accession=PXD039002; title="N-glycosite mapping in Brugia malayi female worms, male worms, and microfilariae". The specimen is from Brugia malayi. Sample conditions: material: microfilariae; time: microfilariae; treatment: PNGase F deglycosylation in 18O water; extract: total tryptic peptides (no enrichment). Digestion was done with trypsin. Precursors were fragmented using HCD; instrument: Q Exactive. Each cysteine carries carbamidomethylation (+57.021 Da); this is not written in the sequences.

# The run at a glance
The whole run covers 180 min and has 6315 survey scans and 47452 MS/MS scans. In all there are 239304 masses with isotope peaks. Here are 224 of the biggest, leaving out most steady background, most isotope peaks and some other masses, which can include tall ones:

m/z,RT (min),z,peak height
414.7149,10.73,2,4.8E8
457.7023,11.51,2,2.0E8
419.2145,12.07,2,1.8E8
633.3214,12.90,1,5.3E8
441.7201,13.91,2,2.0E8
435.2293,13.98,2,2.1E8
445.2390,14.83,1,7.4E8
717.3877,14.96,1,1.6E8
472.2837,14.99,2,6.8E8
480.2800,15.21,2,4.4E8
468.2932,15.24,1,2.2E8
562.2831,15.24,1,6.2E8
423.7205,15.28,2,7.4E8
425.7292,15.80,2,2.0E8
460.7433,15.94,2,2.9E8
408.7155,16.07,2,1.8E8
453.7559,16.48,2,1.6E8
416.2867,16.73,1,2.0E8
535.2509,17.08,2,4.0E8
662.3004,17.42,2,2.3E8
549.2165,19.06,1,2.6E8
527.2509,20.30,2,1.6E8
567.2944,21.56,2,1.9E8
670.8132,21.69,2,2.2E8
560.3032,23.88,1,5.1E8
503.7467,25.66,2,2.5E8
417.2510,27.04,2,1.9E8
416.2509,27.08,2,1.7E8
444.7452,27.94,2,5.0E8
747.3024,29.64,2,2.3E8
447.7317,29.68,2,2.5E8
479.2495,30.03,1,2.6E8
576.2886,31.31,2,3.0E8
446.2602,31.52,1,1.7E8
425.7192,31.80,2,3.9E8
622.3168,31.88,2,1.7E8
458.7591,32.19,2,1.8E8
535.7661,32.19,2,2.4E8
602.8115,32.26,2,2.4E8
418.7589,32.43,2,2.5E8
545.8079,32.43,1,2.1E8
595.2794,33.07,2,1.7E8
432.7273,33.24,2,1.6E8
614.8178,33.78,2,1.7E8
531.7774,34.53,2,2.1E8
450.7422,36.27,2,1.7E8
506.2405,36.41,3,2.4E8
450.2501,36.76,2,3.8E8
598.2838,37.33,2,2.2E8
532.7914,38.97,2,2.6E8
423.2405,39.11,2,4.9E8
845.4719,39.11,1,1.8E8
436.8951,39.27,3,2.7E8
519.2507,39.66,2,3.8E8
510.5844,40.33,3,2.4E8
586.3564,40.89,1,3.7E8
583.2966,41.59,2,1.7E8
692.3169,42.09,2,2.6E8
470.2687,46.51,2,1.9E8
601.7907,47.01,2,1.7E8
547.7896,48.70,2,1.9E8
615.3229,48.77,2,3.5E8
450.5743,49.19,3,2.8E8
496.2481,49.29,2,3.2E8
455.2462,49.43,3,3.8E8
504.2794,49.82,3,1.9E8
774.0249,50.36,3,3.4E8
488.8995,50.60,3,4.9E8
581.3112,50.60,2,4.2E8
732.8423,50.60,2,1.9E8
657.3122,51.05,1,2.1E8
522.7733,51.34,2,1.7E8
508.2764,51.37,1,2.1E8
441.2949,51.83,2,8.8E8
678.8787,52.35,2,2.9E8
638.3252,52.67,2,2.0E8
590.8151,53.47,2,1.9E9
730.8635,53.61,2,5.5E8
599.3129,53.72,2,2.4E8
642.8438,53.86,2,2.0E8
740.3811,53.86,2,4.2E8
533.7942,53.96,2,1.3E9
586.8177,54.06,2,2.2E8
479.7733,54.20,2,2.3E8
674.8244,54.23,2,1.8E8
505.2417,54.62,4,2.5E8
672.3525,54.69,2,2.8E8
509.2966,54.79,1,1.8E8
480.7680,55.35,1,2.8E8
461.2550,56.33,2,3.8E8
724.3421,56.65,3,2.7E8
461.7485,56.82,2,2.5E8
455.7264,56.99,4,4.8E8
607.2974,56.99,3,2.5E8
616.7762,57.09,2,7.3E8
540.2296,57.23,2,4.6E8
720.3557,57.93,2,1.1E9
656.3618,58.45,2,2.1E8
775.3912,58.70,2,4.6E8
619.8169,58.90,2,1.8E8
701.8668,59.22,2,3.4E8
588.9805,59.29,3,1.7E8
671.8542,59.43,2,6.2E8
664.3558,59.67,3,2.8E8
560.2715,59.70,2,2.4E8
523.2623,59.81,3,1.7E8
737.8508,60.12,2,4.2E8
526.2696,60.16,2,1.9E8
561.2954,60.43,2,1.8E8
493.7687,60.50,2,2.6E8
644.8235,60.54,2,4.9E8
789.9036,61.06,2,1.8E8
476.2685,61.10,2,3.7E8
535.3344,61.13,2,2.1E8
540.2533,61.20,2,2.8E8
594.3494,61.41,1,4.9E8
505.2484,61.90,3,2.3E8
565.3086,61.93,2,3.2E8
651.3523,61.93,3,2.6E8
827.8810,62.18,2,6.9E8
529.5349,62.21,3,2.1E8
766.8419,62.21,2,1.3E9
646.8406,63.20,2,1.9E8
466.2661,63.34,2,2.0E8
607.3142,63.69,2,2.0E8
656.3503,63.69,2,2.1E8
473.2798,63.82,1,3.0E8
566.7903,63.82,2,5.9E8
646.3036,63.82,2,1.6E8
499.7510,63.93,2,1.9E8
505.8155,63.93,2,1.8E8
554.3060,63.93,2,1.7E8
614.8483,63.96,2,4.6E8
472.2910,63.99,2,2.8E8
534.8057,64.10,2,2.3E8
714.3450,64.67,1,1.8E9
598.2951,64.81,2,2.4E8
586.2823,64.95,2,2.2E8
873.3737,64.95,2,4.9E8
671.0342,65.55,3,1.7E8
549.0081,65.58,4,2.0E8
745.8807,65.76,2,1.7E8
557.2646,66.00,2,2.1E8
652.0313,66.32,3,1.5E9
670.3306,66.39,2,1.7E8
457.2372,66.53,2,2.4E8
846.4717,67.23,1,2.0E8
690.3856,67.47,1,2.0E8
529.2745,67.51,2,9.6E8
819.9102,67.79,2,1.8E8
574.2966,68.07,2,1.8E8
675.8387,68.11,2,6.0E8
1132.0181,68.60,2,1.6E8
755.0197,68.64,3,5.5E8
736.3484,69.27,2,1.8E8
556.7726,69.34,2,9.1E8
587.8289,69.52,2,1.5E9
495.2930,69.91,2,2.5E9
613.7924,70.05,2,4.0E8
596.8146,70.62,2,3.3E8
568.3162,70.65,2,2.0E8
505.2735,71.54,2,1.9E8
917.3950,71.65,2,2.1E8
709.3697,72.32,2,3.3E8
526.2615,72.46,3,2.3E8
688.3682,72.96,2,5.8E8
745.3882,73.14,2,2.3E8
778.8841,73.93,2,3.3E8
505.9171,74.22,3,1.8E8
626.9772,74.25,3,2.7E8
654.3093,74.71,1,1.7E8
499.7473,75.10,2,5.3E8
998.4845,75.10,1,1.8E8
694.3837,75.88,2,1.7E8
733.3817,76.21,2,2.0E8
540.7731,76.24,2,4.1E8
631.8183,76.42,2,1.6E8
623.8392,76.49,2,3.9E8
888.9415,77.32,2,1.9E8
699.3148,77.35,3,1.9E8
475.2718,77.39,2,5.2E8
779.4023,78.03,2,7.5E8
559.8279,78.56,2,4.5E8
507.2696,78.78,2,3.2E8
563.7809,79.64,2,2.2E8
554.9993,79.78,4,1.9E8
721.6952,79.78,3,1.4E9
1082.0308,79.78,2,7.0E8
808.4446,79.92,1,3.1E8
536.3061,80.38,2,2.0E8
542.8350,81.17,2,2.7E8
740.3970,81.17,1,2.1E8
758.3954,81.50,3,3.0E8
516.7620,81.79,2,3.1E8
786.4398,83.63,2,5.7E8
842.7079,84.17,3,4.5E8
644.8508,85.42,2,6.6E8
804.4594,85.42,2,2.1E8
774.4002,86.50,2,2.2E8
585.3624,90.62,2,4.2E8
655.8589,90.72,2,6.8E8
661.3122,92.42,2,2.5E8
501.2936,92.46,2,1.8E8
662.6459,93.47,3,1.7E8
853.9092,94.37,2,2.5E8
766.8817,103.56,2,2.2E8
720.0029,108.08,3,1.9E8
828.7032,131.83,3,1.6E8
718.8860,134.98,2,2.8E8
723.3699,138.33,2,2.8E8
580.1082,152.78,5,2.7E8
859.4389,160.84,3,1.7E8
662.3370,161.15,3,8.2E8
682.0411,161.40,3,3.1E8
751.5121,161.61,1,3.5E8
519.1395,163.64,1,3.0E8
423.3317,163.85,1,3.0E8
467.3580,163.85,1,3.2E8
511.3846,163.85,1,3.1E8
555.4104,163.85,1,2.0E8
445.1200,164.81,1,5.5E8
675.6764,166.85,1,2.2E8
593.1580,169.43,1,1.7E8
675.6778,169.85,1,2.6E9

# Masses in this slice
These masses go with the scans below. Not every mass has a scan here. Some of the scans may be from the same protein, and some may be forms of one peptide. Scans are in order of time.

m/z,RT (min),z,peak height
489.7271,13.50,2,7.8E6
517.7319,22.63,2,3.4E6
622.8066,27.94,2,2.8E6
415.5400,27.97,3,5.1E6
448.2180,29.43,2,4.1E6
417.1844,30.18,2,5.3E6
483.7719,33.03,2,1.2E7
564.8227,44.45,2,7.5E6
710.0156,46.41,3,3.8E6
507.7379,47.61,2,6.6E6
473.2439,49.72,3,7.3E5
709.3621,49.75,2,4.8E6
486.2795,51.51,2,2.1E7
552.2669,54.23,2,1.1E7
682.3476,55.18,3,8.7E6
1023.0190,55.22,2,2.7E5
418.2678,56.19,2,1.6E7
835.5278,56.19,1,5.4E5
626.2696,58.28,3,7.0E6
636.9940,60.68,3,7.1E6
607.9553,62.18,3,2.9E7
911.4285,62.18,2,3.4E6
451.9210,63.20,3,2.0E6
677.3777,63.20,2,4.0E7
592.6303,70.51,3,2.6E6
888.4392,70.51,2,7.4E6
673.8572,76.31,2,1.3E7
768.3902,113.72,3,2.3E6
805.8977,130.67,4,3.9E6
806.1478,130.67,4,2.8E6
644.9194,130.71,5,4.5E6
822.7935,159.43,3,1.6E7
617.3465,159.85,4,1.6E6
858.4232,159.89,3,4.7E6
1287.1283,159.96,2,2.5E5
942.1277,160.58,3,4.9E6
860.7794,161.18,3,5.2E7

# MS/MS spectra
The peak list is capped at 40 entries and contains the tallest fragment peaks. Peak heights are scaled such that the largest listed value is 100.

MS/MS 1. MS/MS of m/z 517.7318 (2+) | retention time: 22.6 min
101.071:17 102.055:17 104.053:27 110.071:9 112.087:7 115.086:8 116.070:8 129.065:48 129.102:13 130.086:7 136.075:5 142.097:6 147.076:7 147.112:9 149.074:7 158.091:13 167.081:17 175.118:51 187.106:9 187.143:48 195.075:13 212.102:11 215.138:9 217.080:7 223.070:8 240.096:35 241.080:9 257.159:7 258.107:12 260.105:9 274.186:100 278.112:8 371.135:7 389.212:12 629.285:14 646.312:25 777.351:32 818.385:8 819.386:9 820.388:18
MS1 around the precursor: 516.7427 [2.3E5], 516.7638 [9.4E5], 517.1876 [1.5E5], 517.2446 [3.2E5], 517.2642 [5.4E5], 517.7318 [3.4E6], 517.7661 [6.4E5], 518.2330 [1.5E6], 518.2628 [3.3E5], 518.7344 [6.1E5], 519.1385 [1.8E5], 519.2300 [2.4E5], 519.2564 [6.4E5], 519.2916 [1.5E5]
Identified fragments:
175.118,y1
274.186,y2
389.212,y3
646.312,y5
777.351,y6
258.107,b2
158.091,y1-NH3
257.159,y2-NH3
629.285,y5-NH3
240.096,b2-H2O
241.080,b2-NH3
371.135,b3-H2O
102.055,a1
260.105,int(QM)
101.071,immonium Q
104.053,immonium M
112.087,immonium R-NH3
Assignment: EQMQEDVR
Posterior probability: 90%

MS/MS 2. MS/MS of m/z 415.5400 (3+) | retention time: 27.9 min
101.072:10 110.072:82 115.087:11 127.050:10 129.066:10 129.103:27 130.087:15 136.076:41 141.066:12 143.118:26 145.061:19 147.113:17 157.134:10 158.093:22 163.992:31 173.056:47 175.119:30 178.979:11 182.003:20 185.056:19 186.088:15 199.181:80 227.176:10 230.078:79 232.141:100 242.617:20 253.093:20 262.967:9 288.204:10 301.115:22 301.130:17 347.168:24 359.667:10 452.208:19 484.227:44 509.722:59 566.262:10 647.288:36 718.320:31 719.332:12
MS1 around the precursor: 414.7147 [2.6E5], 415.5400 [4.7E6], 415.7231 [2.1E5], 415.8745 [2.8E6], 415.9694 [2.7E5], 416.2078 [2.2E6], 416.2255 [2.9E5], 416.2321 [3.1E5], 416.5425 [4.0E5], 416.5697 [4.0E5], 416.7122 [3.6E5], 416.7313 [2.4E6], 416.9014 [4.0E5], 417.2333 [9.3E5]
Identified fragments:
175.119,y1
232.141,y2
347.168,y3
484.227,y4
242.617,y4^2
647.288,y5
359.667,y6^2
452.208,y9^2
509.722,y10^2
566.262,y11^2
227.176,b2
158.093,y1-NH3
199.181,a2
101.072,int(GA-CO)
129.066,int(GA)
145.061,int(DG-CO)
173.056,int(DG)
186.088,int(GGA)
230.078,int(DGG)
253.093,int(HD)
301.115,int(DGGA)
301.130,int(YH)
110.072,immonium H
136.076,immonium Y
Assignment: IIDGGAAYHDGR
Posterior probability: 99%

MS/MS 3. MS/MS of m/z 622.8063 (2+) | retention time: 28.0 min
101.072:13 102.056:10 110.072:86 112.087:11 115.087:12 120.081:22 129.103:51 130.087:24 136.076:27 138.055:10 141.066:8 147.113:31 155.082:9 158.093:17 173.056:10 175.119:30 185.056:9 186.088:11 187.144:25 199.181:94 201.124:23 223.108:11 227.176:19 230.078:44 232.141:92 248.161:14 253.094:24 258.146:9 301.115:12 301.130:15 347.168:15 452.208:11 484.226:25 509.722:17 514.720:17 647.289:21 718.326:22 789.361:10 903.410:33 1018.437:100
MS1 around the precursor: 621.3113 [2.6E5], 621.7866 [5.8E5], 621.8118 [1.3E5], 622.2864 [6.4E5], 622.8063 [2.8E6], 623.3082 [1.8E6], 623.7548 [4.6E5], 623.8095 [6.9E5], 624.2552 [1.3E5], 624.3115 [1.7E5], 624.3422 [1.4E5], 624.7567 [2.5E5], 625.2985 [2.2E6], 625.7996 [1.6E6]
Same neutral mass as scan 2, in a different charge state and at about the same time. The peaks in common include that scan's b2, y1, y2, y3, y4, y5, y9^2 and y10^2.
Identified fragments:
175.119,y1
232.141,y2
347.168,y3
484.226,y4
647.289,y5
718.326,y6
789.361,y7
903.410,y9
452.208,y9^2
1018.437,y10
509.722,y10^2
227.176,b2
158.093,y1-NH3
199.181,a2
173.056,int(DG)
186.088,int(GGA)
230.078,int(DGG)
253.094,int(HD)
301.115,int(DGGA)
301.130,int(YH)
110.072,immonium H
112.087,immonium R-NH3
136.076,immonium Y
Assignment: IIDGGAAYHDGR
Posterior probability: 99%

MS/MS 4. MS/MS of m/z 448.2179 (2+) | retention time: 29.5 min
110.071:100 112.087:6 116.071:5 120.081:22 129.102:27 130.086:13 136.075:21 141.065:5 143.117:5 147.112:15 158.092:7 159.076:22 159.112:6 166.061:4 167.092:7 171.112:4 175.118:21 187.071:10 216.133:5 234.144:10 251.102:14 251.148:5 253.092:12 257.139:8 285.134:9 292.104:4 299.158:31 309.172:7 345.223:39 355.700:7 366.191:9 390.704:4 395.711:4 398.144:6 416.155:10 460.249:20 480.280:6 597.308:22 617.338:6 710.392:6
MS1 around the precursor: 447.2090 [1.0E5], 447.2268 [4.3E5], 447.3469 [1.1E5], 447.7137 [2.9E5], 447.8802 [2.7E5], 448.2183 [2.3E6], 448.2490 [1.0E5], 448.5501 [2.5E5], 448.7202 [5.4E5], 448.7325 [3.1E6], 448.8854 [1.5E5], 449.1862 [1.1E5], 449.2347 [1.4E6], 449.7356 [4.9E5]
Identified fragments:
147.112,y1
234.144,y2
480.280,y4
617.338,y5
309.172,y5^2
390.704,y6^2
416.155,b3
129.102,y1-H2O
130.086,y1-NH3
216.133,y2-H2O
398.144,b3-H2O
251.102,a2
257.139,int(HF-CO)
285.134,int(HF)
110.071,immonium H
120.081,immonium F
136.075,immonium Y
Assignment: DYHFVSK
Posterior probability: 99%
Probably co-isolated: DALHDGLR, charge 2, m/z 448.73; its peaks: y1 175.118, b2 187.071, y3 345.223, y4 460.249, y5 597.308, y6 710.392

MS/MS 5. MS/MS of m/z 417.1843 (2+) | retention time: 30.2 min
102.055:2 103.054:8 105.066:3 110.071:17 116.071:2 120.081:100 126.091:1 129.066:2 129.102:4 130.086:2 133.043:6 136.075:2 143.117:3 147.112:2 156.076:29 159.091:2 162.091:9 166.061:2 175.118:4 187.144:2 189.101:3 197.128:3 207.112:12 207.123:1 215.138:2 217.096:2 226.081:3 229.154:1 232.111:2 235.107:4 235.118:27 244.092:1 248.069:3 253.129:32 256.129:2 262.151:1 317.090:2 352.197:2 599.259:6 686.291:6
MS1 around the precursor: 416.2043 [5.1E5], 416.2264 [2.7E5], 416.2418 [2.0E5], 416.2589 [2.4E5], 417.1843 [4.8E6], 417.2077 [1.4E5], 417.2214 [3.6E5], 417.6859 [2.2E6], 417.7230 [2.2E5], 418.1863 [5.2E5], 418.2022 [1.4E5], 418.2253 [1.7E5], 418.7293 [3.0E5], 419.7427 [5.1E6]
Identified fragments:
156.076,y1
253.129,y2
352.197,y3
599.259,y5
686.291,y6
235.107,b2
235.118,y2-H2O
217.096,b2-H2O
207.112,a2
197.128,int(VP)
248.069,int(SC)
110.071,immonium H
120.081,immonium F
133.043,immonium C(cam)
Assignment: FSSCVPH
Posterior probability: 98%

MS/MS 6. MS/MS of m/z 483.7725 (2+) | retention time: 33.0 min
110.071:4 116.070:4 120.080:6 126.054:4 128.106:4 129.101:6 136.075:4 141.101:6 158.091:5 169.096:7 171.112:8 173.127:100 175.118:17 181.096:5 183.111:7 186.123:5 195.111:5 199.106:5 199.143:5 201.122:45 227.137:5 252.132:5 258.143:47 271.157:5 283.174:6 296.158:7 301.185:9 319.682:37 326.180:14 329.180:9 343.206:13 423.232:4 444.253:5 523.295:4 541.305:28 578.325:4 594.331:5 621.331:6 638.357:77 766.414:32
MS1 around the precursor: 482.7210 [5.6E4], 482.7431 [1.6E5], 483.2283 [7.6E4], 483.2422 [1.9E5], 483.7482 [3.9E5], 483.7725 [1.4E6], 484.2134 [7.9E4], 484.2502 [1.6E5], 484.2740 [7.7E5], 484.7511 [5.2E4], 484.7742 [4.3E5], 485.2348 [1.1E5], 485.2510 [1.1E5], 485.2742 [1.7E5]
Identified fragments:
175.118,y1
343.206,y3
444.253,y4
541.305,y5
271.157,y5^2
638.357,y6
319.682,y6^2
766.414,y8
201.122,b2
258.143,b3
329.180,b4
158.091,y1-NH3
326.180,y3-NH3
523.295,y5-H2O
621.331,y6-NH3
183.111,b2-H2O
173.127,a2
301.185,a4
141.101,int(AP-CO)
169.096,int(AP)
171.112,int(LG)
181.096,int(PT-H2O)
195.111,int(PP)
199.106,int(PT)
296.158,int(PPT)
Assignment: SLGAPPTPAR
Posterior probability: 99%

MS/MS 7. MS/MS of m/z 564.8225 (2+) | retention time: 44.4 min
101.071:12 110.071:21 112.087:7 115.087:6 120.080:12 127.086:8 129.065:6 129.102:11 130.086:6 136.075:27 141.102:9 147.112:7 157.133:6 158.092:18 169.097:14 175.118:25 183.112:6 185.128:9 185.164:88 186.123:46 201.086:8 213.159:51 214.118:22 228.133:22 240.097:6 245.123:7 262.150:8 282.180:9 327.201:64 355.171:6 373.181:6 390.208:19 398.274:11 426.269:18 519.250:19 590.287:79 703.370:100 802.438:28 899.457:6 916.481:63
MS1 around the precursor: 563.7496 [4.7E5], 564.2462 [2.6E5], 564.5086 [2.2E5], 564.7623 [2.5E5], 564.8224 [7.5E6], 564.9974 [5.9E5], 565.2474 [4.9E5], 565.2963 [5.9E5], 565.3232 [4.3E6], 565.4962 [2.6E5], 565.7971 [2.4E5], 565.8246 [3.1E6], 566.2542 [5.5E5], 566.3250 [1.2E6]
Identified fragments:
175.118,y1
262.150,y2
390.208,y3
519.250,y4
590.287,y5
703.370,y6
802.438,y7
916.481,y8
213.159,b2
327.201,b3
426.269,b4
158.092,y1-NH3
245.123,y2-NH3
373.181,y3-NH3
899.457,y8-NH3
185.164,a2
398.274,a4
157.133,int(IA-CO)
185.128,int(IA)
186.123,int(NV-CO)
201.086,int(AE)
214.118,int(NV)
228.133,int(LN)
101.071,immonium Q
112.087,immonium R-NH3
Assignment: VLNVIAEQSR
Posterior probability: 99%

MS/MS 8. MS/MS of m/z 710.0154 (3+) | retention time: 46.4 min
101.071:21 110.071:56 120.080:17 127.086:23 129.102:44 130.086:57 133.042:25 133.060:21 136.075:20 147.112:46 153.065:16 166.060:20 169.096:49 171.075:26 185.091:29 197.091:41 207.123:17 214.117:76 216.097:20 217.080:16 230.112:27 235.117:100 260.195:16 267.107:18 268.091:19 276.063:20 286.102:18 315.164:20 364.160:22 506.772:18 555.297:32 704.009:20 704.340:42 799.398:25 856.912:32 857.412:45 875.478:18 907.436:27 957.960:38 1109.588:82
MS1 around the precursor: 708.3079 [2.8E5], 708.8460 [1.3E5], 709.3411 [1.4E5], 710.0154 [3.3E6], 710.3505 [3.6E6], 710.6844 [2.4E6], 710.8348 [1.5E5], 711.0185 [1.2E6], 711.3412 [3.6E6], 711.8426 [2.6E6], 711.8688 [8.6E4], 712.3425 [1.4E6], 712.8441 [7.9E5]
Identified fragments:
147.112,y1
260.195,y2
875.478,y8
506.772,y9^2
1109.588,y10
555.297,y10^2
799.398,y14^2
856.912,y15^2
907.436,y16^2
957.960,y17^2
214.117,b2
315.164,b3
129.102,y1-H2O
130.086,y1-NH3
197.091,b2-NH3
704.009,p-H2O^3
704.340,p-NH3^3
207.123,int(PH-CO)
216.097,int(NT)
217.080,int(TD)
230.112,int(TQ)
235.117,int(PH)
267.107,int(HE)
276.063,int(DC)
364.160,int(PHE)
101.071,immonium Q
110.071,immonium H
133.042,immonium C(cam)
857.412,y15^2+i
Assignment: VNTTDCTQVPHETTVNALK
Posterior probability: 99%

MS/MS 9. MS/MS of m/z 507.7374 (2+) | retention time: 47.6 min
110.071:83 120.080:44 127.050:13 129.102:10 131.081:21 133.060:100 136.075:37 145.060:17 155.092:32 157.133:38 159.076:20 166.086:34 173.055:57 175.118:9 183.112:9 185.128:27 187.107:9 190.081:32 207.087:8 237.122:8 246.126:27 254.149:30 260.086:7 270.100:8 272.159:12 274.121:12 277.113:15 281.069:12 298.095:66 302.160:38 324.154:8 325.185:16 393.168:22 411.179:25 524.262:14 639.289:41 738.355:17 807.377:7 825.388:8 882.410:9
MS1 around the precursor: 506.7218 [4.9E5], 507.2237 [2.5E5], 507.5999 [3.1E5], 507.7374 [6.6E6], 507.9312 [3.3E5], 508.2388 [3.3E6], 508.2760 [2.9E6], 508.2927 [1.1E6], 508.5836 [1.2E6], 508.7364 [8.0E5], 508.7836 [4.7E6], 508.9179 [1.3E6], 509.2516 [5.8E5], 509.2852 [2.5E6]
Identified fragments:
133.060,y1
190.081,y2
277.113,y3
298.095,b2
411.179,b3
524.262,b4
639.289,b5
738.355,b6
825.388,b7
882.410,b8
173.055,y2-NH3
260.086,y3-NH3
393.168,b3-H2O
807.377,b7-H2O
270.100,a2
127.050,int(SG-H2O)
145.060,int(SG)
187.107,int(VS)
246.126,int(CI-CO)
274.121,int(CI)
110.071,immonium H
Assignment: HCILDVSGN
Posterior probability: 99%

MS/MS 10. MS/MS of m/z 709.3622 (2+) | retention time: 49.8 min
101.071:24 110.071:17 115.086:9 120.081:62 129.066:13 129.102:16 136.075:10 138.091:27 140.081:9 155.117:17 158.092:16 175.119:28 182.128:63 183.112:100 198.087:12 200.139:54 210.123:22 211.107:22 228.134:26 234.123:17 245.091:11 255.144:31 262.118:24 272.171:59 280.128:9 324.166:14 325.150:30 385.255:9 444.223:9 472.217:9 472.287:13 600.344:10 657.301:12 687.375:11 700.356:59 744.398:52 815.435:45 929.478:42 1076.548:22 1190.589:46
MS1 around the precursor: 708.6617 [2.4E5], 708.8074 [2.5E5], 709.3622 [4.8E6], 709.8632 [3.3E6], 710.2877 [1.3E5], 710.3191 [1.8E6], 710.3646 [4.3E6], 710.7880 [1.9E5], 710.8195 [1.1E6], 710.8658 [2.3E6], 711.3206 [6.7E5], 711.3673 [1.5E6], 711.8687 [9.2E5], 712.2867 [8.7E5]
Identified fragments:
175.119,y1
272.171,y2
385.255,y3
472.287,y4
600.344,y5
687.375,y6
744.398,y7
815.435,y8
929.478,y9
1076.548,y10
1190.589,y11
228.134,b2
158.092,y1-NH3
255.144,y2-NH3
210.123,b2-H2O
211.107,b2-NH3
324.166,b3-H2O
325.150,b3-NH3
472.217,b4-NH3
657.301,b6-NH3
101.071,a1
200.139,a2
700.356,p-H2O^2
129.066,int(AG)
234.123,int(NF-CO)
262.118,int(NF)
120.081,immonium F
Assignment: QVNFNAGSQSLPR
Posterior probability: 99%

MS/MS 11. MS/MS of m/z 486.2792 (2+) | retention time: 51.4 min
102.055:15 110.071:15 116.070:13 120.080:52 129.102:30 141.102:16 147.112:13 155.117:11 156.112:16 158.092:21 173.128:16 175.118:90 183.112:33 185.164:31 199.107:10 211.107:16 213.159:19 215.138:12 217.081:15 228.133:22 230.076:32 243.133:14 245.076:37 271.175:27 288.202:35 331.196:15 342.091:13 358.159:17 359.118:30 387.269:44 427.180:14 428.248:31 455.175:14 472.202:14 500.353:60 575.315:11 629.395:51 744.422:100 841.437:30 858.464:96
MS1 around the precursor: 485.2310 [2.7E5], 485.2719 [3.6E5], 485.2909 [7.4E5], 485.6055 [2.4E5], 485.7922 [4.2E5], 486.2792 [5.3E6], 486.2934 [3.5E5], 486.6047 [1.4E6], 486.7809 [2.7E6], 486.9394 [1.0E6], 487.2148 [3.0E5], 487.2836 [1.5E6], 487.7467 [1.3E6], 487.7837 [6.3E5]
Identified fragments:
175.118,y1
288.202,y2
387.269,y3
500.353,y4
629.395,y5
744.422,y6
858.464,y7
228.133,b2
472.202,b4
158.092,y1-NH3
271.175,y2-NH3
841.437,y7-NH3
211.107,b2-NH3
455.175,b4-NH3
185.164,int(LV-CO)
213.159,int(LV)
215.138,int(EL-CO)
217.081,int(DE-CO)
230.076,int(ND)
243.133,int(EL)
245.076,int(DE)
358.159,int(DEL)
359.118,int(NDE)
102.055,immonium E
Assignment: INDELVLR
Posterior probability: 99%

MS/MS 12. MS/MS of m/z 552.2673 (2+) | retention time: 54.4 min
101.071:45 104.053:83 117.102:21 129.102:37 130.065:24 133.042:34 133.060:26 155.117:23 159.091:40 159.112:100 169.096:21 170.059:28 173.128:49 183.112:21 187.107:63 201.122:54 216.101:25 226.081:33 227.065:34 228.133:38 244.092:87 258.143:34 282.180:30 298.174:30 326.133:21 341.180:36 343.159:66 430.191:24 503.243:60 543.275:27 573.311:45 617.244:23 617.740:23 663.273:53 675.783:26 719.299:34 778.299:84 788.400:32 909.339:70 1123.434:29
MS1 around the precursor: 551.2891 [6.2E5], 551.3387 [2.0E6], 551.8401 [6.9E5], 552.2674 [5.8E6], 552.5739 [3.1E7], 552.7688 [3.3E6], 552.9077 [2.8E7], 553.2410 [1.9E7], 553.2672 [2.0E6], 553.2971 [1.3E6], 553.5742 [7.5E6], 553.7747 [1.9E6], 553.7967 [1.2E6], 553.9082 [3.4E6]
Identified fragments:
573.311,y5
788.400,y7
159.091,immonium W
Assignment: WETNPPFGR
Posterior probability: 90%

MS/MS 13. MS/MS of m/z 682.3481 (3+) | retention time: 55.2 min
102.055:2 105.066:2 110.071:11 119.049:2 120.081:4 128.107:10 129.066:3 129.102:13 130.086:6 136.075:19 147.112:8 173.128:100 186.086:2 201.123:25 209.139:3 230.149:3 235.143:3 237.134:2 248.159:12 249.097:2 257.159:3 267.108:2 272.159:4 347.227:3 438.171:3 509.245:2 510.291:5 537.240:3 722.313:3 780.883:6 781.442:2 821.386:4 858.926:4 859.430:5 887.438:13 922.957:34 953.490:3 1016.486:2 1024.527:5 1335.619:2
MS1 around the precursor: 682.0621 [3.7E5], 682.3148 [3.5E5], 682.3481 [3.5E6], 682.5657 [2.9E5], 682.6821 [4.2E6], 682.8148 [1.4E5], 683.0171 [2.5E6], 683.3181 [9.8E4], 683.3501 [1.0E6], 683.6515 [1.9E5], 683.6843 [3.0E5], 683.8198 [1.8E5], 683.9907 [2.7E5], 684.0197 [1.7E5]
Identified fragments:
147.112,y1
248.159,y2
347.227,y3
510.291,y4
781.442,y7
953.490,y9
1024.527,y10
780.883,y15^2
858.926,y17^2
887.438,y18^2
922.957,y19^2
201.123,b2
272.159,b3
129.102,y1-H2O
130.086,y1-NH3
230.149,y2-H2O
173.128,a2
129.066,int(AG)
186.086,int(AGG)
209.139,int(HV-CO)
237.134,int(HV)
249.097,int(EH-H2O)
267.108,int(EH)
438.171,int(GNEH)
102.055,immonium E
110.071,immonium H
136.075,immonium Y
859.430,y17^2+i
Assignment: SIAGGVGNEHVAGDTGIYVTK
Posterior probability: 99%

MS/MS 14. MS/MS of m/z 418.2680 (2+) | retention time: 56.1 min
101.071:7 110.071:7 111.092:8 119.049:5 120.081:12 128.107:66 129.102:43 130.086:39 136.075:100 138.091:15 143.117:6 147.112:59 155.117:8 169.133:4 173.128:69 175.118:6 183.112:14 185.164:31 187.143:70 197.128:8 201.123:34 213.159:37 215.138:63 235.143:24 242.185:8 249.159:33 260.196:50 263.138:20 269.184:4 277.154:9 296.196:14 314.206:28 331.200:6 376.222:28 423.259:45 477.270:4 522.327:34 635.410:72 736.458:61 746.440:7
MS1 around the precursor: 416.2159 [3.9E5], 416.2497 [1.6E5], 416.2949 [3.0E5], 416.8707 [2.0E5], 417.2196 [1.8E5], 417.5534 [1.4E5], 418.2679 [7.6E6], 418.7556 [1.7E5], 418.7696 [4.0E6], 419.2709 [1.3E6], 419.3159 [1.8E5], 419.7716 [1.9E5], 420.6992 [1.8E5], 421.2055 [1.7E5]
Identified fragments:
147.112,y1
260.196,y2
423.259,y3
522.327,y4
635.410,y5
736.458,y6
201.123,b2
314.206,b3
129.102,y1-H2O
130.086,y1-NH3
242.185,y2-H2O
183.112,b2-H2O
296.196,b3-H2O
173.128,a2
185.164,int(LV-CO)
187.143,int(TL-CO)
197.128,int(TL-H2O)
213.159,int(LV)
215.138,int(TL)
235.143,int(VY-CO)
249.159,int(YL-CO)
263.138,int(VY)
277.154,int(YL)
376.222,int(LVY)
477.270,int(TLVY)
136.075,immonium Y
Assignment: VTLVYLK
Posterior probability: 99%

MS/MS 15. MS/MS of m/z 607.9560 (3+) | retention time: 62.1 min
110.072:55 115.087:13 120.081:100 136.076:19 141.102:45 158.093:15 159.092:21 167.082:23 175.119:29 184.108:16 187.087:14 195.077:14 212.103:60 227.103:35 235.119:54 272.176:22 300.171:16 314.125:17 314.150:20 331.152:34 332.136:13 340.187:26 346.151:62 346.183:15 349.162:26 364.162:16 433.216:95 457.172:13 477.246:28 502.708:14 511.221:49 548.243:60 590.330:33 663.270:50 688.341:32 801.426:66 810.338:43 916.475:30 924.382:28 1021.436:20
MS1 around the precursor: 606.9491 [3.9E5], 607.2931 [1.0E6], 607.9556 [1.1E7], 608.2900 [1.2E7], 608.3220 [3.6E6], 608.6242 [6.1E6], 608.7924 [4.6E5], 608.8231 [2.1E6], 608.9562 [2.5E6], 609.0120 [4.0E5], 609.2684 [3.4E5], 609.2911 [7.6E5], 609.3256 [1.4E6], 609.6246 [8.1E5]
Identified fragments:
175.119,y1
346.183,y3
433.216,y4
548.243,y5
663.270,y6
332.136,y6^2
810.338,y7
924.382,y8
1021.436,y9
511.221,y9^2
212.103,b2
349.162,b3
688.341,b6
801.426,b7
158.093,y1-NH3
502.708,y9-NH3^2
195.077,b2-NH3
331.152,b3-H2O
184.108,a2
227.103,int(PE)
235.119,int(PH)
340.187,int(PEL)
346.151,int(HPE-H2O)
364.162,int(HPE)
477.246,int(HPEL)
110.072,immonium H
120.081,immonium F
Assignment: NPHPELLPNFDDSGNR
Posterior probability: 99%

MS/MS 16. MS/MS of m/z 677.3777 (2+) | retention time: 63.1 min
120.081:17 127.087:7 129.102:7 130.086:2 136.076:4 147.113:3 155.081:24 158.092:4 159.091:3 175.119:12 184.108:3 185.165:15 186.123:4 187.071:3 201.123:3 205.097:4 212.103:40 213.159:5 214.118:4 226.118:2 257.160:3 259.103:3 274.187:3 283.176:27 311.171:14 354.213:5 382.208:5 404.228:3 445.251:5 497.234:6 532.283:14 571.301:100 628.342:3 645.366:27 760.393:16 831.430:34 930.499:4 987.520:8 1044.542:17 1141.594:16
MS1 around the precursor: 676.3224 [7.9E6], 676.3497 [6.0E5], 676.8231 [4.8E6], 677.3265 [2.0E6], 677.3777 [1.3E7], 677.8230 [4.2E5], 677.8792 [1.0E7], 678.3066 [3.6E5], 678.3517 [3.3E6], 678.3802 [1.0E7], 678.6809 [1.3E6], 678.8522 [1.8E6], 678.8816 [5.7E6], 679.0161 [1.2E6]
Identified fragments:
175.119,y1
274.187,y2
445.251,y4
532.283,y5
645.366,y6
760.393,y7
831.430,y8
930.499,y9
987.520,y10
1044.542,y11
1141.594,y12
571.301,y12^2
213.159,b2
158.092,y1-NH3
257.160,y2-NH3
628.342,y6-NH3
185.165,a2
127.087,int(PG-CO)
155.081,int(PG)
186.123,int(NV-CO)
187.071,int(AD)
201.123,int(LS)
212.103,int(PGG)
214.118,int(NV)
259.103,int(SGN)
311.171,int(PGGV)
382.208,int(PGGVA)
497.234,int(PGGVAD)
Assignment: VLPGGVADLSGNVR
Posterior probability: 99%

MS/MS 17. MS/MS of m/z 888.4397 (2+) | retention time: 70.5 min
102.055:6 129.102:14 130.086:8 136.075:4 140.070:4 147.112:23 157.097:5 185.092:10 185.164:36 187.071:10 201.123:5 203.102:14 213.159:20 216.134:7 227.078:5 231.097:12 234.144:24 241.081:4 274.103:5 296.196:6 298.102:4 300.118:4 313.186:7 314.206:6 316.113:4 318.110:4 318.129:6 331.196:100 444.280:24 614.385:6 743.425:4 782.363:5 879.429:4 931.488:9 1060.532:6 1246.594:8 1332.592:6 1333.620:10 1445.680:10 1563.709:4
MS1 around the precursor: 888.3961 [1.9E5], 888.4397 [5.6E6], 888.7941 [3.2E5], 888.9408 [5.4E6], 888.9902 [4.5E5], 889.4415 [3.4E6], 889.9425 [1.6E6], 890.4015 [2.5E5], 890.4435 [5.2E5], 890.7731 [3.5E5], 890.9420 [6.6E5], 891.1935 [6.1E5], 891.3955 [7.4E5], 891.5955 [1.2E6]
Identified fragments:
147.112,y1
234.144,y2
331.196,y3
444.280,y4
614.385,y6
743.425,y7
931.488,y9
1060.532,y10
1246.594,y12
1333.620,y13
1563.709,y15
782.363,y15^2
213.159,b2
314.206,b3
1332.592,b13
1445.680,b14
129.102,y1-H2O
130.086,y1-NH3
216.134,y2-H2O
313.186,y3-H2O
296.196,b3-H2O
185.164,a2
879.429,p-H2O^2
157.097,int(PS-CO)
185.092,int(PS)
187.071,int(GE)
201.123,int(VT)
203.102,int(TE-CO)
231.097,int(TE)
274.103,int(ESG)
298.102,int(GEE-H2O)
300.118,int(TES-H2O)
316.113,int(GEE)
318.110,int(EGM)
318.129,int(TES)
102.055,immonium E
Assignment: LVTESGEEGMEGIIPSK
Posterior probability: 99%

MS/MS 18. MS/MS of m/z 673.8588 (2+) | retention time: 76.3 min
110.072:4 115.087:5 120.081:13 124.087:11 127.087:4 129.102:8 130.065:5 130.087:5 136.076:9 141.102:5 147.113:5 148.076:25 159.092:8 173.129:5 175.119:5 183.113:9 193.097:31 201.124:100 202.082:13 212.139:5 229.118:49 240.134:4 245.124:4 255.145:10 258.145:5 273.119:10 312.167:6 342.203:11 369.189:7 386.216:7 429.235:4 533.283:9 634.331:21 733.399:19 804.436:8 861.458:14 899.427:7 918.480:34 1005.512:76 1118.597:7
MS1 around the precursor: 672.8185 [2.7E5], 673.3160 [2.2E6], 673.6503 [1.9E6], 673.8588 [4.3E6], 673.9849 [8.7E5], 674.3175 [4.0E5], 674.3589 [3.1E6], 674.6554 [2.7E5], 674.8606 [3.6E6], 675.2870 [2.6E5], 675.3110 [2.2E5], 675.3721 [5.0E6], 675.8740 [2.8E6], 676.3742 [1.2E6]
Identified fragments:
175.119,y1
386.216,y4
533.283,y5
634.331,y6
733.399,y7
804.436,y8
861.458,y9
918.480,y10
1005.512,y11
1118.597,y12
229.118,b2
342.203,b3
429.235,b4
255.145,y2-NH3
312.167,y3-NH3
369.189,y4-NH3
201.124,a2
202.082,int(SGG)
240.134,int(ISG-H2O)
258.145,int(ISG)
273.119,int(SGGA)
120.081,immonium F
Assignment: DLISGGAVTFGGPR
Posterior probability: 99%

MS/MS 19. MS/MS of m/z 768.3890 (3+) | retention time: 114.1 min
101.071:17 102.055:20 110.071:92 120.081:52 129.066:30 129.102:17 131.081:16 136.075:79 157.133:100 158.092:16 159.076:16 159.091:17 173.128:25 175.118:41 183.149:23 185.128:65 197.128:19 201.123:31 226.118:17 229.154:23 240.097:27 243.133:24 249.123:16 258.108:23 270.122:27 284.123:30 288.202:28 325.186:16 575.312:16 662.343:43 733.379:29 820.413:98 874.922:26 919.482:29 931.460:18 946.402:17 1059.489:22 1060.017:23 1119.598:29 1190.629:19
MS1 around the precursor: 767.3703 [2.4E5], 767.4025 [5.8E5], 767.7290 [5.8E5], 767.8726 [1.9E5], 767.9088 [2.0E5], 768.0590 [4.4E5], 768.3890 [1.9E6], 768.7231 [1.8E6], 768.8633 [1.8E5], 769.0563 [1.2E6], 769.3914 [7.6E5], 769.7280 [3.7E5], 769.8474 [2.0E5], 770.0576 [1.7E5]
Identified fragments:
175.118,y1
288.202,y2
575.312,y5
662.343,y6
733.379,y7
820.413,y8
919.482,y9
1119.598,y11
1190.629,y12
874.922,y16^2
931.460,y17^2
1060.017,y19^2
185.128,b2
158.092,y1-NH3
157.133,a2
131.081,int(AS-CO)
159.076,int(AS)
173.128,int(SL-CO)
201.123,int(SL)
240.097,int(EQ-H2O)
243.133,int(LE)
258.108,int(EQ)
101.071,immonium Q
102.055,immonium E
110.071,immonium H
136.075,immonium Y
Assignment: ALEQLEEYHASLVSASSAELR
Posterior probability: 99%

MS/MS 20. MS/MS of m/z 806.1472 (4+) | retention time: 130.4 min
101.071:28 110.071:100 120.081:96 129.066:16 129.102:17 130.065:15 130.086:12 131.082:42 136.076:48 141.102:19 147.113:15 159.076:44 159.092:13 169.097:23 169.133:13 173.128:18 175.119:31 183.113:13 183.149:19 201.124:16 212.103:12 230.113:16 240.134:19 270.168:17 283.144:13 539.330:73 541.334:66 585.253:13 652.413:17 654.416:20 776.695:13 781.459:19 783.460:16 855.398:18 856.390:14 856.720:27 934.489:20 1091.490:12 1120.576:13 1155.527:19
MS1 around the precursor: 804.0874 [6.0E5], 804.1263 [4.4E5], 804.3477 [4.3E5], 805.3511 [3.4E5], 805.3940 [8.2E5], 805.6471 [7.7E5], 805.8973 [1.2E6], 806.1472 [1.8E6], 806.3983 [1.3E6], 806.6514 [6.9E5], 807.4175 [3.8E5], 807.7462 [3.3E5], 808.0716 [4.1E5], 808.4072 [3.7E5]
Identified fragments:
175.119,y1
539.330,y5
270.168,y5^2
652.413,y6
781.459,y7
159.076,b2
230.113,b3
1091.490,b20^2
1155.527,b21^2
856.390,b23^3
212.103,b3-H2O
131.082,a2
173.128,int(SL-CO)
183.113,int(SL-H2O)
201.124,int(SL)
101.071,immonium Q
110.071,immonium H
120.081,immonium F
856.720,b23^3+i
Assignment: SAASLHHDSFDTQQSFHTIAQQELPLGPR via the M+3 peak
Posterior probability: 90%

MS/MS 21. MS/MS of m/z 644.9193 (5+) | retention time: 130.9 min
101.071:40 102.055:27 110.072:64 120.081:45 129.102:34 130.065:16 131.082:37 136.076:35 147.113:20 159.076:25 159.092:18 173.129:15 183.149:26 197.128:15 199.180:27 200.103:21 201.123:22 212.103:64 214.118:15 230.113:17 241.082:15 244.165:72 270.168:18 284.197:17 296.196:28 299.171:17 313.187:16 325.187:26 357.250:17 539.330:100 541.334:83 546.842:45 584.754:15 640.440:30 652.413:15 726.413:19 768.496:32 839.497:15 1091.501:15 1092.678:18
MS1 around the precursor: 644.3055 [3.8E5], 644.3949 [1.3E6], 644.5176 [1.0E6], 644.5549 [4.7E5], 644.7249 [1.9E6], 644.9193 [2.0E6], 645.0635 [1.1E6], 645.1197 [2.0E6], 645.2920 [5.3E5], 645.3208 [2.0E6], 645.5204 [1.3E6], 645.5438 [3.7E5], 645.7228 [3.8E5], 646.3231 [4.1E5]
Identified fragments:
539.330,y5
270.168,y5^2
652.413,y6
159.076,b2
230.113,b3
584.754,b11^2
1091.501,b20^2
212.103,b3-H2O
131.082,a2
313.187,int(IAQ)
101.071,immonium Q
102.055,immonium E
110.072,immonium H
120.081,immonium F
Assignment: SAASLHHDSFDTQQSFHTIAQQELPLGPR via the M+2 peak
Posterior probability: 60%

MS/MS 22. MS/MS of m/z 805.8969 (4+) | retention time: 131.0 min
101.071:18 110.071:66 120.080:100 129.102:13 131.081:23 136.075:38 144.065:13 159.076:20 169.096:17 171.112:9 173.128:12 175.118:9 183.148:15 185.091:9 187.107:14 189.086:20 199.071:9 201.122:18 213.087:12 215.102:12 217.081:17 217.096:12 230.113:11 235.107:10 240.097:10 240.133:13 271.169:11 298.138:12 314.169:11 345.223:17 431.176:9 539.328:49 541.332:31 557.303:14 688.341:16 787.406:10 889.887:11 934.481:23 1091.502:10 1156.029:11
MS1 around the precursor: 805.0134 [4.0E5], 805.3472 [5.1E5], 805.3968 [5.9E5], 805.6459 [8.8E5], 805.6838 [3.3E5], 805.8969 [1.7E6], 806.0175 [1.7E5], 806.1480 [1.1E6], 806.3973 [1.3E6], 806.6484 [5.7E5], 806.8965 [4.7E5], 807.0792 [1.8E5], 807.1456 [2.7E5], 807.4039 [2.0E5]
Identified fragments:
175.118,y1
539.328,y5
159.076,b2
230.113,b3
1091.502,b20^2
131.081,a2
101.071,immonium Q
110.071,immonium H
120.080,immonium F
Assignment: SAASLHHDSFDTQQSFHTIAQQELPLGPR via the M+2 peak
Posterior probability: 60%

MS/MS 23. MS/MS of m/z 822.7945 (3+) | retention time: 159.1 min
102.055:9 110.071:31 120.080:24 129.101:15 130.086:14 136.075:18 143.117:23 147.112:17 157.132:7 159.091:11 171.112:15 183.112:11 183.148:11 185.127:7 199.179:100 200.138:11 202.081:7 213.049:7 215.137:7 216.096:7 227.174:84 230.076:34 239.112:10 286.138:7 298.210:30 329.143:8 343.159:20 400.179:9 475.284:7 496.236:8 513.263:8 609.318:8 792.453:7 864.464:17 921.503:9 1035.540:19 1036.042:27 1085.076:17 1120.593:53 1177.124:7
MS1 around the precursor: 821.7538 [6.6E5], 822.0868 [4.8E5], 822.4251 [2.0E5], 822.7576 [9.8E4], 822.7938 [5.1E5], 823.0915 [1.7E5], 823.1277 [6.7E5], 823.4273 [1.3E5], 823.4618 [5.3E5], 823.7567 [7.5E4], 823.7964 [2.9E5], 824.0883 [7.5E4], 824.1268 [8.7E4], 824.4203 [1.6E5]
Identified fragments:
147.112,y1
475.284,y4
792.453,y7
921.503,y8
864.464,y15^2
1035.540,y18^2
1085.076,y19^2
1120.593,y20^2
1177.124,y21^2
227.174,b2
298.210,b3
129.101,y1-H2O
130.086,y1-NH3
609.318,b6-NH3
199.179,a2
143.117,int(AV-CO)
157.132,int(LA-CO)
171.112,int(AV)
185.127,int(LA)
202.081,int(DN-CO)
215.137,int(TL)
216.096,int(NT)
230.076,int(DN)
239.112,int(TH)
286.138,int(AVD)
329.143,int(VDN)
343.159,int(DNI)
400.179,int(AVDN)
102.055,immonium E
110.071,immonium H
120.080,immonium F
1036.042,y18^2+i
Assignment: ILAVDNIILENVTHEFAVNTLK
Posterior probability: 90%

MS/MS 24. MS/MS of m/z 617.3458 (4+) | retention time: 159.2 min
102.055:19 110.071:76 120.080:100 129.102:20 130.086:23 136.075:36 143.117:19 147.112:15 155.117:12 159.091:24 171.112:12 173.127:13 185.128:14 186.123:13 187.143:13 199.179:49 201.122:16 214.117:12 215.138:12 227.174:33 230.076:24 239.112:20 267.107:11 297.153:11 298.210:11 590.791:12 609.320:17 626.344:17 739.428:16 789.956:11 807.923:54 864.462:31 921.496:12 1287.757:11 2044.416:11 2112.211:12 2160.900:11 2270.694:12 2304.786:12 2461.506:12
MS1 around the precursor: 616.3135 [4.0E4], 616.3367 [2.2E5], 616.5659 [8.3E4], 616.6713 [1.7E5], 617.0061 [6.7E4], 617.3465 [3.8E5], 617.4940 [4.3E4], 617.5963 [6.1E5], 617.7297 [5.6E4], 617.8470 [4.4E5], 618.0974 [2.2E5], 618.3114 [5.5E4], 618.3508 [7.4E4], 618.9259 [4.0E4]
The same neutral mass as scan 23, in a different charge state and at about the same time. Shared peaks include that scan's b2, b3, y1, y8 and y15^2.
Identified fragments:
147.112,y1
921.496,y8
807.923,y14^2
864.462,y15^2
227.174,b2
298.210,b3
626.344,b6
739.428,b7
129.102,y1-H2O
130.086,y1-NH3
609.320,b6-NH3
199.179,a2
143.117,int(AV-CO)
171.112,int(AV)
173.127,int(VT-CO)
185.128,int(LA)
186.123,int(NV-CO)
187.143,int(TL-CO)
201.122,int(VT)
214.117,int(NV)
215.138,int(TL)
230.076,int(DN)
239.112,int(TH)
267.107,int(HE)
102.055,immonium E
110.071,immonium H
120.080,immonium F
Assignment: ILAVDNIILENVTHEFAVNTLK
Posterior probability: 90%

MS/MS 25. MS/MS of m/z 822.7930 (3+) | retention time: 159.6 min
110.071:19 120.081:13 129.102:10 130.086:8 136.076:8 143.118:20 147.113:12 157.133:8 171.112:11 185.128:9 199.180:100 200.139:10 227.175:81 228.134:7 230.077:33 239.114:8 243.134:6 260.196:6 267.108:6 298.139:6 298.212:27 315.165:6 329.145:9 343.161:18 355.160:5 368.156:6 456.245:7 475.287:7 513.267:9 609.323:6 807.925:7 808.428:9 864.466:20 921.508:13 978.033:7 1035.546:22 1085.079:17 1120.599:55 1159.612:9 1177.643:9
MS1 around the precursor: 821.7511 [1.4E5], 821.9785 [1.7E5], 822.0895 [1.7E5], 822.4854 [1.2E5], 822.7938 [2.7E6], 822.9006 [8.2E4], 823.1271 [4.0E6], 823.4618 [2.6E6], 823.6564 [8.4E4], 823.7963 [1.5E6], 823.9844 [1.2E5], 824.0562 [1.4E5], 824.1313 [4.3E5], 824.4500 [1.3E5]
Same neutral mass as scan 24, at another charge and at about the same time. Recurring here: that scan's b2, b3, y1, y8, y14^2 and y15^2.
Identified fragments:
147.113,y1
260.196,y2
475.287,y4
921.508,y8
1159.612,y10
807.925,y14^2
864.466,y15^2
978.033,y17^2
1035.546,y18^2
1085.079,y19^2
1120.599,y20^2
227.175,b2
298.212,b3
129.102,y1-H2O
130.086,y1-NH3
609.323,b6-NH3
199.180,a2
143.118,int(AV-CO)
157.133,int(LA-CO)
171.112,int(AV)
185.128,int(LA)
200.139,int(NI-CO)
228.134,int(NI)
230.077,int(DN)
239.114,int(TH)
243.134,int(LE)
267.108,int(HE)
315.165,int(NVT)
329.145,int(VDN)
343.161,int(DNI)
368.156,int(THE)
456.245,int(DNII)
110.071,immonium H
120.081,immonium F
808.428,y14^2+i
Assignment: ILAVDNIILENVTHEFAVNTLK
Posterior probability: 99%

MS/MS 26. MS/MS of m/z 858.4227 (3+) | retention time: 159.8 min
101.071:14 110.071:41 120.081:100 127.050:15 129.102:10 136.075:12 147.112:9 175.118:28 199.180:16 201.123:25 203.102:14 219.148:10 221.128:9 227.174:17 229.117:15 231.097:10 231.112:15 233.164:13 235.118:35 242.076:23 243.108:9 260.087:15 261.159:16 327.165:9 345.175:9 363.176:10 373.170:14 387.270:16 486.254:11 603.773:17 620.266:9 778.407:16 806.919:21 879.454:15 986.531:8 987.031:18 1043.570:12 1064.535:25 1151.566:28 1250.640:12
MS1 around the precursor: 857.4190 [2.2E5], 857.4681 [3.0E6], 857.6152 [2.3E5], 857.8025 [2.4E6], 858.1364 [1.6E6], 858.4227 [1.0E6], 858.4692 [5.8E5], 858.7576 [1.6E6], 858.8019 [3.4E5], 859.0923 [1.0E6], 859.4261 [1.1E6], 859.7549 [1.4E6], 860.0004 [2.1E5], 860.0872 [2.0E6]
Identified fragments:
175.118,y1
387.270,y3
778.407,y6
879.454,y7
1064.535,y9
1151.566,y10
1250.640,y11
231.097,b2
620.266,b5
203.102,a2
101.071,immonium Q
120.081,immonium F
Assignment: TEQNFGDLFTAVVSGQTFEDLVR
Posterior probability: 90%

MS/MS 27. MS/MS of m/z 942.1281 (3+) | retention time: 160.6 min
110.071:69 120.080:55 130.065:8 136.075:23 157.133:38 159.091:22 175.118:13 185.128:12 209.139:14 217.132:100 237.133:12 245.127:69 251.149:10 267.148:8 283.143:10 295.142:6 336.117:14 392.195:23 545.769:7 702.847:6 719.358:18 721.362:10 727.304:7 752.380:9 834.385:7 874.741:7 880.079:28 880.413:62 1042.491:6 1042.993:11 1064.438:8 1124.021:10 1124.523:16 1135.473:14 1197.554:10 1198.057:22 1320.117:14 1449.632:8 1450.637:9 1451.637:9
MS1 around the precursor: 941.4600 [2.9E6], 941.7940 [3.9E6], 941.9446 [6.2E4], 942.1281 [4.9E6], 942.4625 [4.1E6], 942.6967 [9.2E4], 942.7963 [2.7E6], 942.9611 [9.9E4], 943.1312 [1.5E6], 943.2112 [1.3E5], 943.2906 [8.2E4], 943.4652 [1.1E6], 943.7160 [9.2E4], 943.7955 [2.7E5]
Identified fragments:
175.118,y1
719.358,y5
834.385,y6
1064.438,y8
1135.473,y9
1449.632,y12
1042.491,y18^2
1124.021,y19^2
1197.554,y20^2
880.079,y22^3
185.128,b2
721.362,b6-H2O
157.133,a2
209.139,int(HV-CO)
217.132,int(PF-CO)
237.133,int(HV)
245.127,int(PF)
251.149,int(LH)
267.148,int(FF-CO)
295.142,int(FF)
336.117,int(YGD)
392.195,int(PFF)
727.304,int(PFFYGD)
110.071,immonium H
120.080,immonium F
136.075,immonium Y
159.091,immonium W
880.413,y22^3+i
1042.993,y18^2+i
1124.523,y19^2+i
1198.057,y20^2+i
1450.637,y12+i
1451.637,y12+2i
Assignment: ALPFFYGDILHVTNVADDDWWTAR via the M+2 peak
Posterior probability: 90%

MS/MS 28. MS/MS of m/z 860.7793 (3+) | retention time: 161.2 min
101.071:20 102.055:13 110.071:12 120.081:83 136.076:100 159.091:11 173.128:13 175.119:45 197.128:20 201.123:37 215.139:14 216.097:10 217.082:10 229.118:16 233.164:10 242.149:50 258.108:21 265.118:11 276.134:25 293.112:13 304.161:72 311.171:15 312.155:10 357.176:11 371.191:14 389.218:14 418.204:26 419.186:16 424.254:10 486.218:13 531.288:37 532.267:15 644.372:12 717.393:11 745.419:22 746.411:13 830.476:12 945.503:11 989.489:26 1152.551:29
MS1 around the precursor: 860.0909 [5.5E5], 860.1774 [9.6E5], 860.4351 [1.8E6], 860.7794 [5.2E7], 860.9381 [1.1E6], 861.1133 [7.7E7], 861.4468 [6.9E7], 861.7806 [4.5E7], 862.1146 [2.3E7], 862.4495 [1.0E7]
Identified fragments:
175.119,y1
304.161,y2
418.204,y3
531.288,y4
644.372,y5
745.419,y6
989.489,y8
1152.551,y9
242.149,b3
389.218,b4
717.393,b7
830.476,b8
945.503,b9
101.071,a2
173.128,int(SL-CO)
197.128,int(TL-H2O)
201.123,int(SL)
215.139,int(TL)
216.097,int(QS)
217.082,int(DT)
229.118,int(ID)
258.108,int(QE)
265.118,int(YE-CO)
276.134,int(FQ)
293.112,int(YE)
357.176,int(DIQ)
371.191,int(IQE)
486.218,int(DIQE)
102.055,immonium E
120.081,immonium F
136.076,immonium Y
Assignment: GALFQSLIDIQELYEDTLLNER
Posterior probability: 99%

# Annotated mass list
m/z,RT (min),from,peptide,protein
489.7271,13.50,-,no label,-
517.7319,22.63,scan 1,EQMQEDVR,Bma-dlg-1
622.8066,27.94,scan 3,IIDGGAAYHDGR,Bma-dlg-1
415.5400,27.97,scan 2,IIDGGAAYHDGR,Bma-dlg-1
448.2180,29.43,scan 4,DYHFVSK,Bma-dlg-1
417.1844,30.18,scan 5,FSSCVPH,Bma-dlg-1
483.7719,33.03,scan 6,SLGAPPTPAR,Bma-dlg-1
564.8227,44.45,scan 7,VLNVIAEQSR,Bma-dlg-1
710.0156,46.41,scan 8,VNTTDCTQVPHETTVNALK,Bma-dlg-1
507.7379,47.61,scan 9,HCILDVSGN,Bma-dlg-1
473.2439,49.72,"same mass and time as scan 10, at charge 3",QVNFNAGSQSLPR,Bma-dlg-1
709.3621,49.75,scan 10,QVNFNAGSQSLPR,Bma-dlg-1
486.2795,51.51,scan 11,INDELVLR,Bma-dlg-1
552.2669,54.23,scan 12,WETNPPFGR,Bma-dlg-1
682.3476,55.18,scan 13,SIAGGVGNEHVAGDTGIYVTK,Bma-dlg-1
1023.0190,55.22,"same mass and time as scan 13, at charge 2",SIAGGVGNEHVAGDTGIYVTK,Bma-dlg-1
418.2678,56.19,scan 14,VTLVYLK,Bma-dlg-1
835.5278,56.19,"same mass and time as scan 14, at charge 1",VTLVYLK,Bma-dlg-1
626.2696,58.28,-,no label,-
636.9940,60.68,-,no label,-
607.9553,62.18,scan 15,NPHPELLPNFDDSGNR,Bma-dlg-1
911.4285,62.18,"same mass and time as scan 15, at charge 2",NPHPELLPNFDDSGNR,Bma-dlg-1
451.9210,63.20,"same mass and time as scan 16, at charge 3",VLPGGVADLSGNVR,Bma-dlg-1
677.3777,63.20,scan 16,VLPGGVADLSGNVR,Bma-dlg-1
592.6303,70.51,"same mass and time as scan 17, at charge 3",LVTESGEEGMEGIIPSK,Bma-dlg-1
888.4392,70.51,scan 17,LVTESGEEGMEGIIPSK,Bma-dlg-1
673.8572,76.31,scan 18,DLISGGAVTFGGPR,Bma-dlg-1
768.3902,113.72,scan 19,ALEQLEEYHASLVSASSAELR,Bma-dlg-1
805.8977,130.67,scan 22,SAASLHHDSFDTQQSFHTIAQQELPLGPR via the M+2 peak (uncertain),"Bma-dlg-1, if the peptide is right"
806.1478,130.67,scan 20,SAASLHHDSFDTQQSFHTIAQQELPLGPR via the M+3 peak,Bma-dlg-1
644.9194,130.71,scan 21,SAASLHHDSFDTQQSFHTIAQQELPLGPR via the M+2 peak (uncertain),"Bma-dlg-1, if the peptide is right"
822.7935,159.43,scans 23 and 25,ILAVDNIILENVTHEFAVNTLK,Bma-dlg-1
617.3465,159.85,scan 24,ILAVDNIILENVTHEFAVNTLK,Bma-dlg-1
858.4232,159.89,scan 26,TEQNFGDLFTAVVSGQTFEDLVR,Bma-dlg-1
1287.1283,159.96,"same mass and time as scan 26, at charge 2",TEQNFGDLFTAVVSGQTFEDLVR,Bma-dlg-1
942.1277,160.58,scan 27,ALPFFYGDILHVTNVADDDWWTAR via the M+2 peak,Bma-dlg-1
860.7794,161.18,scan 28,GALFQSLIDIQELYEDTLLNER,Bma-dlg-1

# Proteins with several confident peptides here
- Scans 1, 2, 3, 4, 5, 6, 7, 8, 9, 10, 11, 12, 13, 14, 15, 16, 17, 18, 19, 20, 23, 24, 25, 26, 27 and 28: 23 peptides of BMA-DLG-1 (Bma-dlg-1, A0A0I9N4K6). These scans cover residues 12-32, 44-65, 82-90, 229-247, 337-369, 376-397, 403-464, 493-506, 562-575, 598-638, 651-663, 732-739, 744-750, 764-778, 809-817, 865-887 and 889-898 of its 910 residues. Scans 21 and 22 may belong here too.